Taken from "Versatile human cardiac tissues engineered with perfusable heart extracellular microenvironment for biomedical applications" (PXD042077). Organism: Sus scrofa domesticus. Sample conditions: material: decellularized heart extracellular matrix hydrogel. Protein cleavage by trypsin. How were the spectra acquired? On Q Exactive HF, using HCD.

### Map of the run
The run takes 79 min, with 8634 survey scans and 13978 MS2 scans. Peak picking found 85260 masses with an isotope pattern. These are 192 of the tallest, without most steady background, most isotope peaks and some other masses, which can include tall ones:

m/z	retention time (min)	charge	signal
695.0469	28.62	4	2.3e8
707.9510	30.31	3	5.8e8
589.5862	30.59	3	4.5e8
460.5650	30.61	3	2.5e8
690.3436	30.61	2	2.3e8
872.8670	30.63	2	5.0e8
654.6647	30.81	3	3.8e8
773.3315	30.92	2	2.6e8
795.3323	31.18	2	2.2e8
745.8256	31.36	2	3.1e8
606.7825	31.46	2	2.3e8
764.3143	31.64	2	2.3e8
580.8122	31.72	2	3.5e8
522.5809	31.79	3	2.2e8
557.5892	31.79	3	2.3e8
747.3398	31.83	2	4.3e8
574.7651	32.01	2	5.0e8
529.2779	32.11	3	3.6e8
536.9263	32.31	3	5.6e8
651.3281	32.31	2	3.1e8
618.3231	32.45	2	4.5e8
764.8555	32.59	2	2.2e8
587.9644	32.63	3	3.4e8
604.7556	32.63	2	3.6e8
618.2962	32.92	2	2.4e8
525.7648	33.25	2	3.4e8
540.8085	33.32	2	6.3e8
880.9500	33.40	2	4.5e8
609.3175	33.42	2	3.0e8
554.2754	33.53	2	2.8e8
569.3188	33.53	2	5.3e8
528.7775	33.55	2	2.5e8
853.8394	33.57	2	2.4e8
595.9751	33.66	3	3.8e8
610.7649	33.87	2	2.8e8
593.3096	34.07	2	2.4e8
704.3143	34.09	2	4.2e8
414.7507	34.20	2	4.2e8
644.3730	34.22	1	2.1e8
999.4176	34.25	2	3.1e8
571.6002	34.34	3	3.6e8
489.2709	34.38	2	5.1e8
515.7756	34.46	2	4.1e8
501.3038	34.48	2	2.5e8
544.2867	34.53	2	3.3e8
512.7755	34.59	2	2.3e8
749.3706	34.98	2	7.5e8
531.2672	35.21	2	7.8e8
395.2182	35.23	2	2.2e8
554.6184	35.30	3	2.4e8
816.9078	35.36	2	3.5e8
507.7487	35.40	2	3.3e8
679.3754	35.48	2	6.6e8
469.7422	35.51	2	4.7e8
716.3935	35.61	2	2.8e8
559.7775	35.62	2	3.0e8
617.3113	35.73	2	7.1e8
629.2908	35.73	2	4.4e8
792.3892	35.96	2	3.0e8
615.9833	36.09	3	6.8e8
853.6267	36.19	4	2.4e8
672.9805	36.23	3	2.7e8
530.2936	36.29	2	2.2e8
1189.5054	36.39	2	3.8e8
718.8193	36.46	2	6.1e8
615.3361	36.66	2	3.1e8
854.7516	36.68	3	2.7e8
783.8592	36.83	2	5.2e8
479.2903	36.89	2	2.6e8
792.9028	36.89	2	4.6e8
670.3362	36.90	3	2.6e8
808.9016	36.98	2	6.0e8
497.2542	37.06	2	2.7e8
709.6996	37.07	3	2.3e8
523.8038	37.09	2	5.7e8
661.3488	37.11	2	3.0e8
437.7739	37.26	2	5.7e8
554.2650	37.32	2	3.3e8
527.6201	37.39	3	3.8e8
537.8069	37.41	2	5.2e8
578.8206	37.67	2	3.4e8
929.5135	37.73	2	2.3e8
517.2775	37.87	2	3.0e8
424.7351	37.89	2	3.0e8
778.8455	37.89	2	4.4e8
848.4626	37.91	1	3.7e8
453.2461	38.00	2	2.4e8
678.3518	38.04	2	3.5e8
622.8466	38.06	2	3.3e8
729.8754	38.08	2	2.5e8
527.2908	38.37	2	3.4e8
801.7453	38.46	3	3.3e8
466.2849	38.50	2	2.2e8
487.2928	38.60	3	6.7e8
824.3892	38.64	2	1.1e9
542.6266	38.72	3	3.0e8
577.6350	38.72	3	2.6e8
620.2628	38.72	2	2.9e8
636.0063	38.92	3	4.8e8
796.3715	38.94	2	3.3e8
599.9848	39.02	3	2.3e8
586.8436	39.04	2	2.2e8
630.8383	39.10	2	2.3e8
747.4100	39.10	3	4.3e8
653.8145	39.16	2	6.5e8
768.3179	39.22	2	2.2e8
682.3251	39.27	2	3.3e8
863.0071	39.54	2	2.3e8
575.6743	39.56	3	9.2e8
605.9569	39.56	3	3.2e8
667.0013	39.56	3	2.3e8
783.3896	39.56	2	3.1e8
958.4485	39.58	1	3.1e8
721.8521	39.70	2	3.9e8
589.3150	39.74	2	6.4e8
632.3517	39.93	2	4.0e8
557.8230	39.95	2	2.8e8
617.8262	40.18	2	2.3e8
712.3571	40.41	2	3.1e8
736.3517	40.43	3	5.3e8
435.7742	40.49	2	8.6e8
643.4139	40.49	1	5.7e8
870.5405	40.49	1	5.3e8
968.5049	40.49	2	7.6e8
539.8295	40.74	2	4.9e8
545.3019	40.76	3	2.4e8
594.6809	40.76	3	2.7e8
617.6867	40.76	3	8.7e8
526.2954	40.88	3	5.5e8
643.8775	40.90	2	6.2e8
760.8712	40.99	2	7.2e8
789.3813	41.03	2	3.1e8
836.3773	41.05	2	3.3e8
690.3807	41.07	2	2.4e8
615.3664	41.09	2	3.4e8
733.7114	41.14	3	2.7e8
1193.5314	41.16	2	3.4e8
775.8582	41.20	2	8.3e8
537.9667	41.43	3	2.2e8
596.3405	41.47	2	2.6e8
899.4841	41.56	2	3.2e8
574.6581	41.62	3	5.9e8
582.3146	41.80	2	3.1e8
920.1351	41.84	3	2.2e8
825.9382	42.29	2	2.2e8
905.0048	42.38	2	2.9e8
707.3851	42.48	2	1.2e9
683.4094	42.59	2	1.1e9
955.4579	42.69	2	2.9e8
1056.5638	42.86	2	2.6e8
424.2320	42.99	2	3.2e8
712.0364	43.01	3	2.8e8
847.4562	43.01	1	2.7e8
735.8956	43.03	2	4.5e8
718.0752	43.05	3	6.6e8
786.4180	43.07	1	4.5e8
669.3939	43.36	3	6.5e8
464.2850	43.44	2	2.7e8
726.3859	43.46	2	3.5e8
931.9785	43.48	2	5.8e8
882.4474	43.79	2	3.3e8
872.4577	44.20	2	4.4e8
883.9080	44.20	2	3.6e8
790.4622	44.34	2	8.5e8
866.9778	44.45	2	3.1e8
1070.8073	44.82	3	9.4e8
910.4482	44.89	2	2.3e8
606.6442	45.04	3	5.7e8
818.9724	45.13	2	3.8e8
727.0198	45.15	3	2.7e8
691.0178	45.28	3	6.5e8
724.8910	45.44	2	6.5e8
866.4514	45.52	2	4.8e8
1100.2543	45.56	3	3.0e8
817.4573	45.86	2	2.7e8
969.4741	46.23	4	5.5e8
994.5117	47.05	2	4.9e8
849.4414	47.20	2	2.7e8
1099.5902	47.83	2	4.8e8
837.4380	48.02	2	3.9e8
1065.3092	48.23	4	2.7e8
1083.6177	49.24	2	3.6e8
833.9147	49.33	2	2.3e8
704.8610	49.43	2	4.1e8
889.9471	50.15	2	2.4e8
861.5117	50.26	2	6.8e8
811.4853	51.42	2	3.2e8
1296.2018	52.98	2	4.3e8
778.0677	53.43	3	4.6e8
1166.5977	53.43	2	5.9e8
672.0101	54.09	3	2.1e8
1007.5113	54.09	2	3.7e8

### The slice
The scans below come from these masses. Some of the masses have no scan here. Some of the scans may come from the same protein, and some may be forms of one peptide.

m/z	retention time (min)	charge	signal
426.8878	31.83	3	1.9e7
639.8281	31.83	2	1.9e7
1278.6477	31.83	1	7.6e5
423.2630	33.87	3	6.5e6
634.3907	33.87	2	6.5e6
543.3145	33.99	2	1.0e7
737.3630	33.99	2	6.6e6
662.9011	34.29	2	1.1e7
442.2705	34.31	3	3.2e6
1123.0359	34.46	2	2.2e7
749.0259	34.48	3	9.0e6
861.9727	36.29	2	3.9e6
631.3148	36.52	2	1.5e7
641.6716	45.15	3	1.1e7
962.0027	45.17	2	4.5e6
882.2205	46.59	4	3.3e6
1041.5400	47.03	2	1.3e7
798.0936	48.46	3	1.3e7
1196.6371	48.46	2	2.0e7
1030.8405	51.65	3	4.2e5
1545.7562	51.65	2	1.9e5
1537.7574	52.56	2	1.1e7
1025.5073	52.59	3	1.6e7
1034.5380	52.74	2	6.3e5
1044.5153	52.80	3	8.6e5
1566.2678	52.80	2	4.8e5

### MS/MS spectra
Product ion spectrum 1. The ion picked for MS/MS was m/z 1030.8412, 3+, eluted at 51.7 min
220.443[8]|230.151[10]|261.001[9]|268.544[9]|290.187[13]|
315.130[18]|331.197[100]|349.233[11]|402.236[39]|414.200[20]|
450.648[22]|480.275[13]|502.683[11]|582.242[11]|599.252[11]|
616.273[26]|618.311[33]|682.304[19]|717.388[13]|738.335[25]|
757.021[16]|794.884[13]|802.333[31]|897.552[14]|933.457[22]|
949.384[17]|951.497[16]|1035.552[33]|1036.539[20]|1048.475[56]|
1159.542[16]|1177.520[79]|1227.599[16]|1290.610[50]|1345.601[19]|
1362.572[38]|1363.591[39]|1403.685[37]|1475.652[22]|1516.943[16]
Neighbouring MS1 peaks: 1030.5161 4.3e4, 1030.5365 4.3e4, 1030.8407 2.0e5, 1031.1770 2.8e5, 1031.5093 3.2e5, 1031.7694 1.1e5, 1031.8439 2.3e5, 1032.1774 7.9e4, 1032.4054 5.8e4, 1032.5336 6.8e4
Candidate sequences:
- AENVW(+15.99)GETTSAAELLVLLEDTDVTDAPSK - probable, 90%
Interpreted peaks: 331.197 y3 | 1177.520 y11 | 1048.475 y10 | 1290.610 y12 | 402.236 y4 | 1362.572 b13 | 1403.685 y13 | 618.311 y6 | 802.333 b7 | 616.273 b5 | 933.457 y9 | 1475.652 b14 | 414.200 b4 | 315.130 b3 | 717.388 y7 | 599.252 b5-NH3

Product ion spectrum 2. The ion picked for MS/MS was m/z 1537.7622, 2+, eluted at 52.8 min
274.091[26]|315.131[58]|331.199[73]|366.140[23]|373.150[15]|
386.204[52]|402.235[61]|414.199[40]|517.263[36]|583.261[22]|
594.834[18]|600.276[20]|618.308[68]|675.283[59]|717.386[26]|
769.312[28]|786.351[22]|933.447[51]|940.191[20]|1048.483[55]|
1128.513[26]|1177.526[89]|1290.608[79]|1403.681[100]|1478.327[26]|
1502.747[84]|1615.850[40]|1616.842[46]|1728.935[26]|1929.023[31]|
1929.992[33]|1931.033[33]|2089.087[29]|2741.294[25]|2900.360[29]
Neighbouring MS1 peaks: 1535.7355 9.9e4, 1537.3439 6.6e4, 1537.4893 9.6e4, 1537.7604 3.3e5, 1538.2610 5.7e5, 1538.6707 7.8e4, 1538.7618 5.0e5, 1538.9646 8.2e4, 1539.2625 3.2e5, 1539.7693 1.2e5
Relative to scan 1, this peptide measures about 15.99 Da lighter. Shared peaks include that scan's y4, y6, y7, y9, y10, y11, y12 and y13. Shifted by that mass: that scan's b5 to 600.276, b7 to 786.351.
Candidate sequences:
- AENVWGETTSAAELLVLLEDTDVTDAPSK - confident, 99%
Interpreted peaks: 1403.681 y13 | 1177.526 y11 | 1502.747 y14 | 1290.608 y12 | 331.199 y3 | 618.308 y6 | 402.235 y4 | 315.131 b3 | 1048.483 y10 | 386.204 a4 | 933.447 y9 | 1616.842 y15 13C | 414.199 b4 | 1615.850 y15 | 517.263 y5 | 1929.023 y18 | 769.312 b7-NH3 | 717.386 y7 | 1728.935 y16 | 1128.513 b11-H2O | 583.261 b5-NH3 | 786.351 b7 | 600.276 b5 | 373.150 int(WGE)

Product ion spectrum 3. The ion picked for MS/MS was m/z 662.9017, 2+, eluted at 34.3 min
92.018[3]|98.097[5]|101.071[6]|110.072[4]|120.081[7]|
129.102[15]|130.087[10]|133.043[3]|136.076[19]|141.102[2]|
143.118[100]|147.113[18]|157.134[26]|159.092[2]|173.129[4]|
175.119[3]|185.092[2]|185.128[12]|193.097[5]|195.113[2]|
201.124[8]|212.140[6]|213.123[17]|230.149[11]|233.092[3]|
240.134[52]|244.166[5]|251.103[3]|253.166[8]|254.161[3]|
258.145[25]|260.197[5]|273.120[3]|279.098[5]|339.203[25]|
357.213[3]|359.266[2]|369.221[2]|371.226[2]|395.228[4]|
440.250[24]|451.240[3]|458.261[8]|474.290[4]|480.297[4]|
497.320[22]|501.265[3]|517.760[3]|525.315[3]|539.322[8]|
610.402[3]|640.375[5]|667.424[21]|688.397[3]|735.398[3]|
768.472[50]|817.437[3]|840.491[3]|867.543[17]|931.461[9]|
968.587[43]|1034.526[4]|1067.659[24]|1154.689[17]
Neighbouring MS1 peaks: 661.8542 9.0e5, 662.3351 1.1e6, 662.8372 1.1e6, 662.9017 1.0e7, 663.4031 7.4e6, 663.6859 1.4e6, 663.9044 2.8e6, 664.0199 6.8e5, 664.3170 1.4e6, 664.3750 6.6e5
Candidate sequences:
- (+57.02)-LSVTVTGIPRPK - probable, 85%
Interpreted peaks: 143.118 a1 | 240.134 b2-H2O | 768.472 y7 | 968.587 y9 | 339.203 b3-H2O | 258.145 b2 | 1067.659 y10 | 440.250 b4-H2O | 497.320 y4 | 667.424 y6 | 147.113 y1 | 867.543 y8 | 1154.689 y11 | 129.102 y1-H2O | 230.149 a2 | 130.087 y1-NH3 | 458.261 b4 | 539.322 b5-H2O | 201.124 int(VT) | 244.166 y2 | 173.129 int(VT-CO) | 480.297 y4-NH3 | 254.161 int(PR) | 357.213 b3 | 610.402 y5 | 371.226 int(VTGI)

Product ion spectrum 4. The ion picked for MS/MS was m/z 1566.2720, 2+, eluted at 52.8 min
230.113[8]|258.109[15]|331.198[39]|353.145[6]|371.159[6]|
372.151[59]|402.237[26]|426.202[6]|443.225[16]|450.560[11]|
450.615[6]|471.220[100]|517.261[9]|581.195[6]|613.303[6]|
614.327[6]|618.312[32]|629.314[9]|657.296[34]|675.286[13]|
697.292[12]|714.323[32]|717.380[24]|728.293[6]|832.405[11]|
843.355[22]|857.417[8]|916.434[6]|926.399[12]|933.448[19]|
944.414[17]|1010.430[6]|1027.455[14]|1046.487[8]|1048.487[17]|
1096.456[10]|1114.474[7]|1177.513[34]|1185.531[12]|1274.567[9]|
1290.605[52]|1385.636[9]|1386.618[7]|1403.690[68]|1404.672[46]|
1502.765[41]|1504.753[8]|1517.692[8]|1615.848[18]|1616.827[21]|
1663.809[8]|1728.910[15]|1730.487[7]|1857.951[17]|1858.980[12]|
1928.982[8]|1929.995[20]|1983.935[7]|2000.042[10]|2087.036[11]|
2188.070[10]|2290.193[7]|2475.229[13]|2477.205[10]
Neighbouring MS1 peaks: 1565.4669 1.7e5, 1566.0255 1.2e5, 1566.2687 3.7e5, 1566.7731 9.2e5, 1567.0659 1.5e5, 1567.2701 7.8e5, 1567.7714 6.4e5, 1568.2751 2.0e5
Compared with scan 2, this peptide measures about 57.02 Da heavier. The peaks in common include scan 2's y10, y11, y12, y13, y14, y15, y16 and y18. Shifted by that mass: scan 2's b3 to 372.151, b4 to 471.220, b5 to 657.296, b7 to 843.355.
Candidate sequences:
- (+57.02)-AENVWGETTSAAELLVLLEDTDVTDAPSK - likely, 75%
Interpreted peaks: 471.220 b4 | 1403.690 y13 | 372.151 b3 | 1290.605 y12 | 1502.765 y14 | 331.198 y3 | 657.296 b5 | 1177.513 y11 | 618.312 y6 | 714.323 b6 | 402.237 y4 | 717.380 y7 | 843.355 b7 | 933.448 y9 | 1615.848 y15 | 1048.487 y10 | 944.414 b8 | 1857.951 y17 | 443.225 a4 | 1728.910 y16 | 258.109 b2 | 1027.455 b9-H2O | 2475.229 y24 | 697.292 b6-NH3 | 926.399 b8-H2O | 1185.531 b11-H2O | 832.405 y8 | 2087.036 y20 | 2000.042 y19 | 1274.567 b12 | 517.261 y5 | 1928.982 y18 | 230.113 a2 | 1114.474 b10-H2O | 371.159 int(DAPS) | 916.434 y9-NH3

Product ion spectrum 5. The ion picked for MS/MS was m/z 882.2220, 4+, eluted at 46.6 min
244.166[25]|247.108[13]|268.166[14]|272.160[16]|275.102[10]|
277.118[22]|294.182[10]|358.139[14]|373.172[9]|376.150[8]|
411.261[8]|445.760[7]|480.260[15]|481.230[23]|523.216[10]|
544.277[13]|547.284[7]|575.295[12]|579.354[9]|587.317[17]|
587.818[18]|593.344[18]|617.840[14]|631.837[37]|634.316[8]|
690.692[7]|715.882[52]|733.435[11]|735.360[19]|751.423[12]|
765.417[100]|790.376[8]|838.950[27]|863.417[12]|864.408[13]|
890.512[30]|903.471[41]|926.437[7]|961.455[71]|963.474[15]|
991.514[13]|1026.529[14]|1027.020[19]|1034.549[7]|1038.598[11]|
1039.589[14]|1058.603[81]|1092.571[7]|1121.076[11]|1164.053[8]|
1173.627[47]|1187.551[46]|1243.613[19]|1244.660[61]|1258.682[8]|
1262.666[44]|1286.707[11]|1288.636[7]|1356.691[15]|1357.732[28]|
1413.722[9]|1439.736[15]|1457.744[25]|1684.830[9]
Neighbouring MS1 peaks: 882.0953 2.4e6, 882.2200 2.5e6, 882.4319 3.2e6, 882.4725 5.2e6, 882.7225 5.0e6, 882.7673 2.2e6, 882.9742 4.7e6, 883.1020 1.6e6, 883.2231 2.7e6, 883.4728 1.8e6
Candidate sequences:
- (+57.02)-TLKPVHC(+57.02)AQGLPAVFEYTVLGEPAPTVLWFK - possible, 50%
- TLKPVH(+57.02)C(+57.02)AQGLPAVFEYTVLGEPAPTVLWFK - unlikely, 10%
The peaks do not settle the modification site.
Interpreted peaks, taking the likeliest candidate: 765.417 b14++ | 1058.603 y9 | 1244.660 y11 | 715.882 b13++ | 1262.666 b11 | 903.471 b16++ | 631.837 b11++ | 890.512 y7 | 838.950 b15++ | 244.166 a2 | 277.118 int(FE) | 1027.020 b18-NH3++ | 593.344 y4 | 272.160 b2 | 480.260 y3 | 268.166 int(GLP) | 1026.529 b18-H2O++ | 544.277 int(PAVFE) | 575.295 b10++ | 733.435 b6 | 294.182 y2 | 579.354 b5-NH3 | 1413.722 b13-NH3 | 411.261 int(PTVL) | 1092.571 b9 | 690.692 b18+++ | 445.760 y7++

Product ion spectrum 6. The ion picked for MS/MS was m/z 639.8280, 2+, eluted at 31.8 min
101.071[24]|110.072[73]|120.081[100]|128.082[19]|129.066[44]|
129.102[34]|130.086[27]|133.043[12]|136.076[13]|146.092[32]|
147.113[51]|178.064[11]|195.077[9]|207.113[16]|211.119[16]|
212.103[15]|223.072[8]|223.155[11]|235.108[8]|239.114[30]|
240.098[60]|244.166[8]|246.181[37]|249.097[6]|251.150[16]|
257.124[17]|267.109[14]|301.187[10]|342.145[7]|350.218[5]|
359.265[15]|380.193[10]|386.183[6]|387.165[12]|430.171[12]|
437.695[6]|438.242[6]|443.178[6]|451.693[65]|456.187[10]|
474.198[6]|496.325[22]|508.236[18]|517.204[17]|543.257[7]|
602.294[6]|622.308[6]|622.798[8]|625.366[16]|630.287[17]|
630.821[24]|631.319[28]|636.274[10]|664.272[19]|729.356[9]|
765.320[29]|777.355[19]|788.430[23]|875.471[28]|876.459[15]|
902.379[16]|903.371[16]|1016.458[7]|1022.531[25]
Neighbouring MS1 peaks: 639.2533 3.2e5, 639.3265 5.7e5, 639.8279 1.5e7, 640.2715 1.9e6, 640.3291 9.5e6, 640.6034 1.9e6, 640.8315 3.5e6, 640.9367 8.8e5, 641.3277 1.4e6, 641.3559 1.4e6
Candidate sequences:
- QQFSYEHIVK - confident, 99%
Interpreted peaks: 120.081 Imm-F | 110.072 Imm-H | 451.693 b7-H2O++ | 240.098 b2-NH3 | 147.113 y1 | 246.181 y2 | 129.102 y1-H2O | 239.114 b2-H2O | 765.320 b6-H2O | 875.471 y7 | 631.319 precursor-NH3++ | 130.086 y1-NH3 | 1022.531 y8 | 630.821 precursor-H2O++ | 101.071 a1 | 788.430 y6 | 496.325 y4 | 508.236 b8-H2O++ | 257.124 b2 | 517.204 int(SYEH) | 903.371 b7-NH3 | 251.150 int(HI) | 625.366 y5 | 207.113 int(FS-CO) | 902.379 b7-H2O | 359.265 y3 | 267.109 int(EH) | 136.076 Imm-Y | 387.165 b3-NH3 | 430.171 int(YEH) | 223.155 int(HI-CO) | 380.193 int(EHI) | 636.274 b5-H2O | 235.108 int(FS) | 543.257 int(YEHI) | 474.198 b4-NH3 | 249.097 int(EH-H2O) | 386.183 b3-H2O | 350.218 int(HIV)

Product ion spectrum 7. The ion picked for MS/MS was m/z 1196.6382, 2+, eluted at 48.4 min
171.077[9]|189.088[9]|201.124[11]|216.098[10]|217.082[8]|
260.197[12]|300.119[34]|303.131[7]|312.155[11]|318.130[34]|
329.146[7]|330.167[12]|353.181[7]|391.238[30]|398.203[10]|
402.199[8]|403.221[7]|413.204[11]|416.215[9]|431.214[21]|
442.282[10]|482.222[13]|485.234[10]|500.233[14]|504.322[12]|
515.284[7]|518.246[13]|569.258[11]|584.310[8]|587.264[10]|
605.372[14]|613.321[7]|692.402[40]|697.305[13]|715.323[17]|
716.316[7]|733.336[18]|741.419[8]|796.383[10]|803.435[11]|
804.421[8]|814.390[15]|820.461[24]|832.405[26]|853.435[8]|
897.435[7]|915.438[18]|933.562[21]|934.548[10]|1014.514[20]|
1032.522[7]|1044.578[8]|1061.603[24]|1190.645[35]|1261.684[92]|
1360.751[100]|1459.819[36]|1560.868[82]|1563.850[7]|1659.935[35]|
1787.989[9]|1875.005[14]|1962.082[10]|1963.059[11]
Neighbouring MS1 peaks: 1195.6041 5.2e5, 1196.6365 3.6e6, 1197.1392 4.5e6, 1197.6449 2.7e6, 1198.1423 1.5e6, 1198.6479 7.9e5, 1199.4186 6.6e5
Candidate sequences:
- TSELSSQVTVVAEQLQSTIMLK - confident, 99%
Interpreted peaks: 1360.751 y12 | 1261.684 y11 | 1560.868 y14 | 692.402 y6 | 1459.819 y13 | 1659.935 y15 | 1190.645 y10 | 318.130 b3 | 300.119 b3-H2O | 391.238 y3 | 832.405 b8 | 820.461 y7 | 1061.603 y9 | 431.214 b4 | 1014.514 b10-H2O | 733.336 b7 | 915.438 b9-H2O | 715.323 b7-H2O | 814.390 b8-H2O | 500.233 b5-H2O | 605.372 y5 | 518.246 b5 | 504.322 y4 | 260.197 y2 | 330.167 int(SEL) | 413.204 b4-H2O | 312.155 int(SEL-H2O) | 201.124 int(LS) | 803.435 y7-NH3 | 587.264 b6-H2O | 216.098 int(SQ) | 1787.989 y16 | 189.088 b2 | 416.215 int(LSSQ) | 171.077 b2-H2O | 402.199 int(SSQV) | 1044.578 y9-NH3 | 217.082 int(SE) | 303.131 int(SSQ) | 1032.522 b10 | 403.221 a4 | 716.316 b7-NH3 | 329.146 int(AEQ)

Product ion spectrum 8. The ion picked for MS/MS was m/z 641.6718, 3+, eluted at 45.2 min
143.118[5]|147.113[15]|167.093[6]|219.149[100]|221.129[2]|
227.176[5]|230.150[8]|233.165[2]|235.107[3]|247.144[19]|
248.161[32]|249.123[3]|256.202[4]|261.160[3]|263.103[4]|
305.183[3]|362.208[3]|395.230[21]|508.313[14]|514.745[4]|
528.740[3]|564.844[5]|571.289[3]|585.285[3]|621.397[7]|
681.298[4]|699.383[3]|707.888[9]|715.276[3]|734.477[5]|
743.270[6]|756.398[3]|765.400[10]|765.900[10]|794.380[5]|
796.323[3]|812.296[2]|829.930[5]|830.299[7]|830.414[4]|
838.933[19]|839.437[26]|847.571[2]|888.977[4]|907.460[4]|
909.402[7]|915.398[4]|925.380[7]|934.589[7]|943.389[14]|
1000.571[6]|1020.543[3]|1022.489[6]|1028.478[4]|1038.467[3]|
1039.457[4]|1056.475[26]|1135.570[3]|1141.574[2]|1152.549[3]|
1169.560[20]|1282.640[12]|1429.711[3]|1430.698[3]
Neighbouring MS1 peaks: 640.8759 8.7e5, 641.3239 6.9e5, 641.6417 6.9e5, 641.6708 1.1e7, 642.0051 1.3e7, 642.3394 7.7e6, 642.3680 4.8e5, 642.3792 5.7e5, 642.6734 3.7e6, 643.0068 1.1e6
Candidate sequences:
- FVFDGNDH(+57.02)SLIILFTK - probable, 90%
Interpreted peaks: 219.149 a2 | 248.161 y2 | 839.437 y14++ 13C | 395.230 y3 | 838.933 y14++ | 247.144 b2 | 147.113 y1 | 508.313 y4 | 765.900 y13++ 13C | 765.400 y13++ | 707.888 y12++ | 230.150 y2-H2O | 621.397 y5 | 934.589 y8 | 227.176 int(LI) | 564.844 y9++ | 734.477 y6 | 830.414 y14-NH3++ | 263.103 int(FD) | 249.123 int(FT) | 362.208 int(LFT) | 756.398 y13-H2O++ | 235.107 int(FD-CO) | 261.160 int(LF) | 699.383 y12-NH3++ | 221.129 int(FT-CO) | 847.571 y7 | 233.165 int(LF-CO)

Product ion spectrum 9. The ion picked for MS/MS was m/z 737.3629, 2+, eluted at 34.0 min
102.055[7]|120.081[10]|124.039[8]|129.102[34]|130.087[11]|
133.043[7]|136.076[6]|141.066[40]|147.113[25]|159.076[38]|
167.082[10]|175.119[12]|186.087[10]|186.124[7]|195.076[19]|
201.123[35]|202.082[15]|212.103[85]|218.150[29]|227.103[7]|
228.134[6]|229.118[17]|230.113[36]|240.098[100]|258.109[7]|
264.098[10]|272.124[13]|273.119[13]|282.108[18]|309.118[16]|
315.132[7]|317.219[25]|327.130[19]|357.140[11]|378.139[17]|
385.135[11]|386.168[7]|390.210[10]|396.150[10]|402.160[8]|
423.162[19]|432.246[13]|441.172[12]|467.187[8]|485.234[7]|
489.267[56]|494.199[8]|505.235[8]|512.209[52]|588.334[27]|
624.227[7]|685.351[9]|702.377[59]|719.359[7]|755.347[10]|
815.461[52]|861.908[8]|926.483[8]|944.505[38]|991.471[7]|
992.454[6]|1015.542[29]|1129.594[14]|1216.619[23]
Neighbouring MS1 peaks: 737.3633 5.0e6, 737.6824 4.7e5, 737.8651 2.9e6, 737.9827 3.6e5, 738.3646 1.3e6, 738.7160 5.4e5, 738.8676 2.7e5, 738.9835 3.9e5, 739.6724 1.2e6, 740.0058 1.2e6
Candidate sequences:
- (+57.02)-EASNAEINVGDVAK - possible, 45%
- E(+57.02)ASNAEINVGDVAK - unlikely, 10%
The peaks do not settle the modification site.
Interpreted peaks, taking the likeliest candidate: 240.098 b2-H2O | 702.377 y7 | 489.267 y5 | 815.461 y8 | 512.209 b5-H2O | 159.076 a1 | 944.505 y9 | 230.113 a2 | 201.123 y2-NH3 | 129.102 y1-H2O | 1015.542 y10 | 218.150 y2 | 588.334 y6 | 147.113 y1 | 317.219 y3 | 1216.619 y12 | 327.130 b3-H2O | 202.082 int(SN) | 1129.594 y11 | 273.119 int(ASN) | 432.246 y4 | 272.124 int(VGD) | 441.172 b4-H2O | 130.087 y1-NH3 | 186.087 int(NA) | 685.351 y7-NH3 | 402.160 int(SNAE) | 258.109 b2 | 315.132 int(NAE) | 386.168 int(NVGD) | 102.055 Imm-E | 228.134 int(IN)

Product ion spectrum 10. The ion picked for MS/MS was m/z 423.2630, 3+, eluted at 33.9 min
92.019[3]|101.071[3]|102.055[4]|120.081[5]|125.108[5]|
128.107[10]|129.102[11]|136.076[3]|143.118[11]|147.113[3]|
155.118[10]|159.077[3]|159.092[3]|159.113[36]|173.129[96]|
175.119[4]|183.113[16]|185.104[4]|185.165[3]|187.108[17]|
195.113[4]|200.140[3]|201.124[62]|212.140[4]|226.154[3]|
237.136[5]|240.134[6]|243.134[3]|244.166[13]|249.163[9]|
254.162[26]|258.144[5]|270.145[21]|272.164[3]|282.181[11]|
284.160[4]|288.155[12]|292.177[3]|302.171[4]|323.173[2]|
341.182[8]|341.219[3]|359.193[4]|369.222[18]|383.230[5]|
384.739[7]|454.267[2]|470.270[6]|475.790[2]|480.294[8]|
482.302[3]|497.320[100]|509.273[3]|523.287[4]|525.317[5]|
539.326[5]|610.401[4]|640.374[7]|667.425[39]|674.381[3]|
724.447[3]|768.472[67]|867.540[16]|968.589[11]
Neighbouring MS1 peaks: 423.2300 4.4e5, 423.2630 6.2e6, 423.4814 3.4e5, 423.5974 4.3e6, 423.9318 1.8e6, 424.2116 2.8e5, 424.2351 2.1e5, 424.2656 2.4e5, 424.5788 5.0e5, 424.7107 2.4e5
Compared with scan 3, the neutral mass is about 57.02 Da lighter. Recurring here: that scan's y1, y2, y4, y5, y6, y7, y8 and y9. Moved by the same mass: that scan's b2 to 201.124.
Candidate sequences:
- LSVTVTGIPRPK - confident, 99%
Interpreted peaks: 497.320 y4 | 173.129 a2 | 768.472 y7 | 201.124 b2 | 667.425 y6 | 159.113 int(SV-CO) | 254.162 int(PR) | 270.145 int(SVT-H2O) | 187.108 int(SV) | 867.540 y8 | 183.113 b2-H2O | 244.166 y2 | 288.155 int(SVT) | 282.181 b3-H2O | 129.102 y1-H2O | 968.589 y9 | 249.163 y4++ | 480.294 y4-NH3 | 384.739 y7++ | 240.134 int(VTG-H2O) | 383.230 b4-H2O | 258.144 int(VTG) | 284.160 int(TVT-H2O) | 610.401 y5 | 359.193 int(TVTG) | 302.171 int(TVT) | 226.154 y2-H2O | 147.113 y1 | 159.077 int(TG) | 482.302 b5-H2O | 475.790 y9-H2O++

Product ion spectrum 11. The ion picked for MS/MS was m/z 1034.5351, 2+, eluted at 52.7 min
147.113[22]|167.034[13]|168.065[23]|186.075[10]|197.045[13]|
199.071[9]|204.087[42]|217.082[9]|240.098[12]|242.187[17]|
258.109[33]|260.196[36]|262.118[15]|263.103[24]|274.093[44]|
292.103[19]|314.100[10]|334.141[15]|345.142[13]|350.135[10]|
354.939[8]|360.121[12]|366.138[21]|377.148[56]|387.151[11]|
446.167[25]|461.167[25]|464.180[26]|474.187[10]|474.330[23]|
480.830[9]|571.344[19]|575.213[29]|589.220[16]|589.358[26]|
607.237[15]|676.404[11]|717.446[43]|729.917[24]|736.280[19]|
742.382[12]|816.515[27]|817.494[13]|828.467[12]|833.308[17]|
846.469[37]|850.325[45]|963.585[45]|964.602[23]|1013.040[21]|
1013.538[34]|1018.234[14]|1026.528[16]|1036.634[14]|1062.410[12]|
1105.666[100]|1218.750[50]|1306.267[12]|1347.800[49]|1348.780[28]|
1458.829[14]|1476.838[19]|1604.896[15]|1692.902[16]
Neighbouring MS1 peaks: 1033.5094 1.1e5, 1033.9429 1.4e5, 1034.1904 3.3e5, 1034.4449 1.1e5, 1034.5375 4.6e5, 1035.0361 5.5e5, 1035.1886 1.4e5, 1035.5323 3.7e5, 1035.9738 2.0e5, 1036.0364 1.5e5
Candidate sequences:
- (+43.01)-AFDSEQEIAAFVKDTILK - probable, 85%
Interpreted peaks: 1105.666 y10 | 377.148 b3 | 1218.750 y11 | 1347.800 y12 | 963.585 y8 | 850.325 b7 | 717.446 y6 | 846.469 y15++ | 260.196 y2 | 258.109 int(EQ) | 575.213 b5-H2O | 816.515 y7 | 464.180 b4 | 589.358 y5 | 446.167 b4-H2O | 263.103 int(FD) | 729.917 y13-NH3++ | 474.330 y4 | 147.113 y1 | 571.344 y5-H2O | 242.187 y2-H2O | 833.308 b7-NH3 | 1604.896 y14 | 262.118 b2 | 1458.829 y13-NH3 | 345.142 int(SEQ) | 240.098 int(EQ-H2O) | 387.151 int(EQE) | 350.135 int(FDS) | 474.187 int(SEQE) | 199.071 int(SE-H2O) | 217.082 int(SE)

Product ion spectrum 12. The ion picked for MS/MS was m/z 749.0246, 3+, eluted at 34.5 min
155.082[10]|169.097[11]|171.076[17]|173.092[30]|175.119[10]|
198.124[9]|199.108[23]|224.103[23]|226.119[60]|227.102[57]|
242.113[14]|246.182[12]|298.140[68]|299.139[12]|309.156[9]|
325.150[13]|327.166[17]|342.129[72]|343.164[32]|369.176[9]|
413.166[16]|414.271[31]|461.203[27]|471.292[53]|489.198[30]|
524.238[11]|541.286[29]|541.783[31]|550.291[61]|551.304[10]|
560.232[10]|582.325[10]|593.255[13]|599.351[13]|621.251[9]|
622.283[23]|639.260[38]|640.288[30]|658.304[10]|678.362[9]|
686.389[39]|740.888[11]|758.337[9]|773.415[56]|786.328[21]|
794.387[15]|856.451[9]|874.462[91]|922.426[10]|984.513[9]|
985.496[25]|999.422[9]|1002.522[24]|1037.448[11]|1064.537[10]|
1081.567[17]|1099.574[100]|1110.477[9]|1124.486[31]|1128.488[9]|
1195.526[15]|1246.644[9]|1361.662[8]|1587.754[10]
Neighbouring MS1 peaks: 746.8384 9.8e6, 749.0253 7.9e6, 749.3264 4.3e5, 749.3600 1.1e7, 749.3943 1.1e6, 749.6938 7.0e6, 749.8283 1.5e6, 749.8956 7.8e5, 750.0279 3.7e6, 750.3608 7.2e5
Candidate sequences:
- ATSTPEAPEDFPQTSSQGPAVK - confident, 99%
Interpreted peaks: 1099.574 y11 | 874.462 y9 | 342.129 int(PED) | 298.140 int(PEA) | 550.291 y11++ | 226.119 int(PQ) | 227.102 int(PE) | 773.415 y8 | 471.292 y5 | 686.389 y7 | 639.260 int(PEAPED) | 343.164 b4-H2O | 541.783 y11-NH3++ | 414.271 y4 | 489.198 int(PEDF) | 640.288 b7-H2O | 173.092 b2 | 541.286 y11-H2O++ | 985.496 y10-NH3 | 1002.522 y10 | 199.108 int(TP) | 1081.567 y11-H2O | 327.166 int(PQT) | 413.166 int(APED) | 794.387 y15++ | 242.113 b3-H2O | 599.351 y6 | 246.182 y2 | 169.097 int(AP) | 524.238 int(PEAPE) | 155.082 b2-H2O | 1587.754 y15 | 582.325 y6-NH3 | 658.304 b7 | 999.422 b10 | 1246.644 y12 | 198.124 int(PQ-CO) | 309.156 int(PQT-H2O) | 1128.488 b11-H2O | 984.513 y10-H2O | 856.451 y9-H2O | 1361.662 y13

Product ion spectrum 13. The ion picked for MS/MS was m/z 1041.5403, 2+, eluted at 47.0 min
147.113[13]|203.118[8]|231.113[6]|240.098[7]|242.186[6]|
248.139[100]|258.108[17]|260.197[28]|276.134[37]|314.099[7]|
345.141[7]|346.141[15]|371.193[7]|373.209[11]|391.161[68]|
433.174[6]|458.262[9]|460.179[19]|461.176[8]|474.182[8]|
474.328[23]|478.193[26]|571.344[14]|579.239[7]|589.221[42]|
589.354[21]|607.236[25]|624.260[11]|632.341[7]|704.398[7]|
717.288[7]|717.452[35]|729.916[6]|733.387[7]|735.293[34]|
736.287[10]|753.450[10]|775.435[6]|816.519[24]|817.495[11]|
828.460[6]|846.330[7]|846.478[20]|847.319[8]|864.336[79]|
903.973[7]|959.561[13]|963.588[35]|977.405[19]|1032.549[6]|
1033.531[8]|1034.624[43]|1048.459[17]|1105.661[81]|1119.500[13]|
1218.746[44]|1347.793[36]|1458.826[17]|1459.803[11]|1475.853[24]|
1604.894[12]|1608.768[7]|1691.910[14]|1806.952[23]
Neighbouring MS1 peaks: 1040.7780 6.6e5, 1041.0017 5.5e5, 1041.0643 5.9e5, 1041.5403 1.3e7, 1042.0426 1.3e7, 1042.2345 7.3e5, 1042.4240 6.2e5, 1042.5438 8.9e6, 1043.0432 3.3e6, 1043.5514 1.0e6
Against scan 11, this peptide measures about 14.01 Da heavier. Recurring here: that scan's y5, y6, y7, y8, y10, y11, y12 and y14. Shifted by that mass: scan 11's b2 to 276.134, b3 to 391.161, b4 to 478.193, b7 to 864.336.
Candidate sequences:
- (+57.02)-AFDSEQEIAAFVKDTILK - likely, 70%
Interpreted peaks: 248.139 a2 | 1105.661 y10 | 864.336 b7 | 391.161 b3 | 1218.746 y11 | 1034.624 y9 | 589.221 b5-H2O | 276.134 b2 | 1347.793 y12 | 717.452 y6 | 963.588 y8 | 735.293 b6 | 260.197 y2 | 478.193 b4 | 607.236 b5 | 1475.853 y13 | 816.519 y7 | 1806.952 y16 | 474.328 y4 | 589.354 y5 | 460.179 b4-H2O | 1048.459 b9 | 1458.826 y13-NH3 | 258.108 int(EQ) | 571.344 y5-H2O | 1691.910 y15 | 1119.500 b10 | 147.113 y1 | 1604.894 y14 | 458.262 int(KDTI) | 847.319 b7-NH3 | 474.182 int(SEQE) | 903.973 y16++ | 579.239 a5 | 717.288 b6-H2O | 1608.768 b14 | 345.141 int(SEQ) | 846.330 b7-H2O | 240.098 int(EQ-H2O) | 371.193 int(QEI) | 242.186 y2-H2O | 729.916 y13-NH3++

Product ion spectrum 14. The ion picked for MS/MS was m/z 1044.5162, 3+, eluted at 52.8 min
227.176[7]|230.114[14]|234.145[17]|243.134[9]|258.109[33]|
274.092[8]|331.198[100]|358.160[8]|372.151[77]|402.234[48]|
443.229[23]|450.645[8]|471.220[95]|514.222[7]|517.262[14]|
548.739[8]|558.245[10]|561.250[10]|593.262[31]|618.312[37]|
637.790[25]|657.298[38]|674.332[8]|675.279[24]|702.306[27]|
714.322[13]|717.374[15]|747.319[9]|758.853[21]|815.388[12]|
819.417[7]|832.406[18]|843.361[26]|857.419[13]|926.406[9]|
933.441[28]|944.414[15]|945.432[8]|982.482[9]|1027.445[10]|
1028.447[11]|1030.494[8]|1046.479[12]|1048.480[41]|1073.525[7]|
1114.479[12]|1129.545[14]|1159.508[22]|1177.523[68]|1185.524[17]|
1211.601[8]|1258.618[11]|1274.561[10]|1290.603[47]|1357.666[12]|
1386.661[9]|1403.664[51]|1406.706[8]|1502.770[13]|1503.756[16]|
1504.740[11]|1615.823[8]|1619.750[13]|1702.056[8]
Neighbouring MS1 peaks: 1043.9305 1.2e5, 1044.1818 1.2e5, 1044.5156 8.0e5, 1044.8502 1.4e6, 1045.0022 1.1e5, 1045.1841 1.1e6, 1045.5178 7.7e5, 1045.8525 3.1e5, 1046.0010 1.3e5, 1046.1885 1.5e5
Relative to scan 2, this peptide measures about 57.02 Da heavier. Shared peaks include scan 2's y6, y7, y9, y10, y11, y12, y14 and y15. Shifted by that mass: that scan's b3 to 372.151, b4 to 471.220, b5 to 657.298, b7 to 843.361.
Candidate sequences:
- (+57.02)-AENVWGETTSAAELLVLLEDTDVTDAPSK - likely, 70%
Interpreted peaks: 331.198 y3 | 471.220 b4 | 372.151 b3 | 1177.523 y11 | 402.234 y4 | 1290.603 y12 | 1048.480 y10 | 657.298 b5 | 618.312 y6 | 258.109 b2 | 933.441 y9 | 843.361 b7 | 1159.508 y11-H2O | 832.406 y8 | 1185.524 b11-H2O | 234.145 y2 | 944.414 b8 | 717.374 y7 | 517.262 y5 | 230.114 a2 | 1502.770 y14 | 714.322 b6 | 1114.479 b10-H2O | 815.388 y8-NH3 | 1028.447 b9-NH3 | 1027.445 b9-H2O | 1274.561 b12 | 243.134 int(EL) | 1386.661 y13-NH3 | 926.406 b8-H2O | 1615.823 y15 | 358.160 int(LED) | 227.176 int(LL)

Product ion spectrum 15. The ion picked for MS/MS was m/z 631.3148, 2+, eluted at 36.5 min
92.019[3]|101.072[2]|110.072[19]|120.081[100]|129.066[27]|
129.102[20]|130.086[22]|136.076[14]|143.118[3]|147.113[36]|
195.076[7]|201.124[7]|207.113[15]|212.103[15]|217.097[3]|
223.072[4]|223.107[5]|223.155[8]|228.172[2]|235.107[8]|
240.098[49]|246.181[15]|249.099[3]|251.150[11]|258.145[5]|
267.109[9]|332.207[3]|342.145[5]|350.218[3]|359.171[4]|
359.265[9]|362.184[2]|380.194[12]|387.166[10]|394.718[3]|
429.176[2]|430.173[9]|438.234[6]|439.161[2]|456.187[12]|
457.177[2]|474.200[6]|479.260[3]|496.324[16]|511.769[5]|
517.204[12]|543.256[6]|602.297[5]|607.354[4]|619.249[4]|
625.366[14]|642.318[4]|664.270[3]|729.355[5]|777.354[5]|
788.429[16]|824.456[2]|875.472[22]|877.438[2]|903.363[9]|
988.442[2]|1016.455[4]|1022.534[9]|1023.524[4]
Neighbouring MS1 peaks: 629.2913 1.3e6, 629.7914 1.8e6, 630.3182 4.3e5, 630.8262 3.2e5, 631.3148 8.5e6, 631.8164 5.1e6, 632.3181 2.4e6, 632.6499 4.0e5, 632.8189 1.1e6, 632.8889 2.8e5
Against scan 6, the neutral mass is about 17.03 Da lighter. The peaks in common include that scan's y1, y2, y3, y4, y5, y6 and y8. Moved by the same mass: that scan's b2 to 240.098.
Candidate sequences:
- (-17.03)-QQFSYEHIVK - confident, 99%
Interpreted peaks: 120.081 Imm-F | 240.098 b2 | 147.113 y1 | 130.086 y1-NH3 | 129.102 y1-H2O | 110.072 Imm-H | 496.324 y4 | 788.429 y6 | 212.103 a2 | 246.181 y2 | 207.113 int(FS-CO) | 625.366 y5 | 136.076 Imm-Y | 517.204 int(SYEH) | 380.194 int(EHI) | 456.187 b4-H2O | 251.150 int(HI) | 387.166 b3 | 430.173 int(YEH) | 903.363 b7 | 1022.534 y8 | 267.109 int(EH) | 359.265 y3 | 235.107 int(FS) | 223.155 int(HI-CO) | 543.256 int(YEHI) | 474.200 b4 | 438.234 y7++ | 511.769 y8++ | 359.171 a3 | 223.072 b2-NH3 | 1016.455 b8 | 607.354 y5-H2O | 619.249 b5-H2O | 249.099 int(EH-H2O) | 350.218 int(HIV) | 394.718 y6++ | 217.097 int(FS-H2O) | 479.260 int(EHIV) | 362.184 int(EHI-H2O) | 101.072 Imm-Q | 457.177 b4-NH3 | 228.172 y2-H2O

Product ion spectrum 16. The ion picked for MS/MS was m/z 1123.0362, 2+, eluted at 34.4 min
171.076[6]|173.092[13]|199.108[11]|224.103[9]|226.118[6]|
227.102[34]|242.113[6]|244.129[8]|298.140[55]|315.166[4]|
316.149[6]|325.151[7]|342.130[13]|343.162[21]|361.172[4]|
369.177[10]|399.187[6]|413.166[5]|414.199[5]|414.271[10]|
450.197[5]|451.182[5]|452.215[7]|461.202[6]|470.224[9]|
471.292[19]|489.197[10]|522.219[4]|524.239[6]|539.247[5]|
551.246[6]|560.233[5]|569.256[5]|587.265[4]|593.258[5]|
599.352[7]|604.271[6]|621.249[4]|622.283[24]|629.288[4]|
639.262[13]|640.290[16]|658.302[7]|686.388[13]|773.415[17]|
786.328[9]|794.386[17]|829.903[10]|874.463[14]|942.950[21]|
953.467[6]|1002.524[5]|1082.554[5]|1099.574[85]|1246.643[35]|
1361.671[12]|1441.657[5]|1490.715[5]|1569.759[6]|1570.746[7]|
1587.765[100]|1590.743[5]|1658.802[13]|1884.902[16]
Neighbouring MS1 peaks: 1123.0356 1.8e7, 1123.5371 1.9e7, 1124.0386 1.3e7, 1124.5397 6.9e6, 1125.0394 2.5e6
Same neutral mass as scan 12, at another charge and at about the same time. Shared peaks include that scan's y8, y9, y10, y11, y12, y13, y15 and y15++.
Candidate sequences:
- ATSTPEAPEDFPQTSSQGPAVK - confident, 99%
Interpreted peaks: 1587.765 y15 | 1099.574 y11 | 298.140 int(PEA) | 1246.643 y12 | 227.102 int(PE) | 942.950 y18++ | 343.162 b4-H2O | 471.292 y5 | 773.415 y8 | 794.386 y15++ | 640.290 b7-H2O | 1884.902 y18 | 874.463 y9 | 639.262 int(PEAPED) | 1658.802 y16 | 686.388 y7 | 342.130 int(PED) | 173.092 b2 | 1361.671 y13 | 199.108 int(TP) | 829.903 y16++ | 414.271 y4 | 489.197 int(PEDF) | 658.302 b7 | 1570.746 y15-NH3 | 599.352 y6 | 242.113 b3-H2O | 399.187 int(TPEA) | 226.118 int(PQ) | 1569.759 y15-H2O | 524.239 int(PEAPE) | 1490.715 y14 | 569.256 b6-H2O | 1002.524 y10 | 1082.554 y11-NH3 | 413.166 int(APED) | 414.199 int(PQTS) | 629.288 int(PQTSSQ) | 361.172 b4 | 587.265 b6

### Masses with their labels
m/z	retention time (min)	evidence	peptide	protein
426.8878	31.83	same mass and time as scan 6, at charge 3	QQFSYEHIVK	Titin (A0A8D0P1X1)
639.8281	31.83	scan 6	QQFSYEHIVK	Titin (A0A8D0P1X1)
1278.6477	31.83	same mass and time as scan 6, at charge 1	QQFSYEHIVK	Titin (A0A8D0P1X1)
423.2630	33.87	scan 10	LSVTVTGIPRPK	Titin (A0A8D0P1X1)
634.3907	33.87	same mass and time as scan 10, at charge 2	LSVTVTGIPRPK	Titin (A0A8D0P1X1)
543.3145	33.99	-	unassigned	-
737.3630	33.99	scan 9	(+57.02)-EASNAEINVGDVAK (only a guess)	Titin (A0A8D0P1X1), if the peptide is right
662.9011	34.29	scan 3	(+57.02)-LSVTVTGIPRPK	Titin (A0A8D0P1X1)
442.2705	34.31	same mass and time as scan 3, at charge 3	(+57.02)-LSVTVTGIPRPK	Titin (A0A8D0P1X1)
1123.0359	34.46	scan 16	ATSTPEAPEDFPQTSSQGPAVK	Titin (A0A8D0P1X1)
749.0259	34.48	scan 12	ATSTPEAPEDFPQTSSQGPAVK	Titin (A0A8D0P1X1)
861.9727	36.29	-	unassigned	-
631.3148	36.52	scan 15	(-17.03)-QQFSYEHIVK	Titin (A0A8D0P1X1)
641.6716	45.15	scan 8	FVFDGNDH(+57.02)SLIILFTK	Titin (A0A8D0P1X1)
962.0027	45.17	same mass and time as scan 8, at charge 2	FVFDGNDH(+57.02)SLIILFTK	Titin (A0A8D0P1X1)
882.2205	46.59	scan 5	(+57.02)-TLKPVHC(+57.02)AQGLPAVFEYTVLGEPAPTVLWFK (only a guess)	Titin (A0A8D0P1X1), if the peptide is right
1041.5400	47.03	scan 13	(+57.02)-AFDSEQEIAAFVKDTILK (uncertain)	Titin (A0A8D0P1X1), if the peptide is right
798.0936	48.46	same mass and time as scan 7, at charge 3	TSELSSQVTVVAEQLQSTIMLK	Titin (A0A8D0P1X1)
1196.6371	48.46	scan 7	TSELSSQVTVVAEQLQSTIMLK	Titin (A0A8D0P1X1)
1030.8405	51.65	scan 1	AENVW(+15.99)GETTSAAELLVLLEDTDVTDAPSK	Titin (A0A8D0P1X1)
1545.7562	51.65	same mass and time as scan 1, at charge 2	AENVW(+15.99)GETTSAAELLVLLEDTDVTDAPSK	Titin (A0A8D0P1X1)
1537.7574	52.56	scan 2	AENVWGETTSAAELLVLLEDTDVTDAPSK	Titin (A0A8D0P1X1)
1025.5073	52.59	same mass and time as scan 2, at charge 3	AENVWGETTSAAELLVLLEDTDVTDAPSK	Titin (A0A8D0P1X1)
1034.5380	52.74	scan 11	(+43.01)-AFDSEQEIAAFVKDTILK	Titin (A0A8D0P1X1)
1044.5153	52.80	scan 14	(+57.02)-AENVWGETTSAAELLVLLEDTDVTDAPSK (uncertain)	Titin (A0A8D0P1X1), if the peptide is right
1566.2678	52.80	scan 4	(+57.02)-AENVWGETTSAAELLVLLEDTDVTDAPSK (uncertain)	Titin (A0A8D0P1X1), if the peptide is right

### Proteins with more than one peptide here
- Scans 1, 2, 3, 6, 7, 8, 10, 11, 12, 15 and 16: 7 peptides of Titin (A0A8D0P1X1). These scans cover residues 3595-3606, 3624-3639, 3767-3835 and 3844-3875 of its 27034 residues. Scans 4, 5, 9, 13 and 14 may belong here too.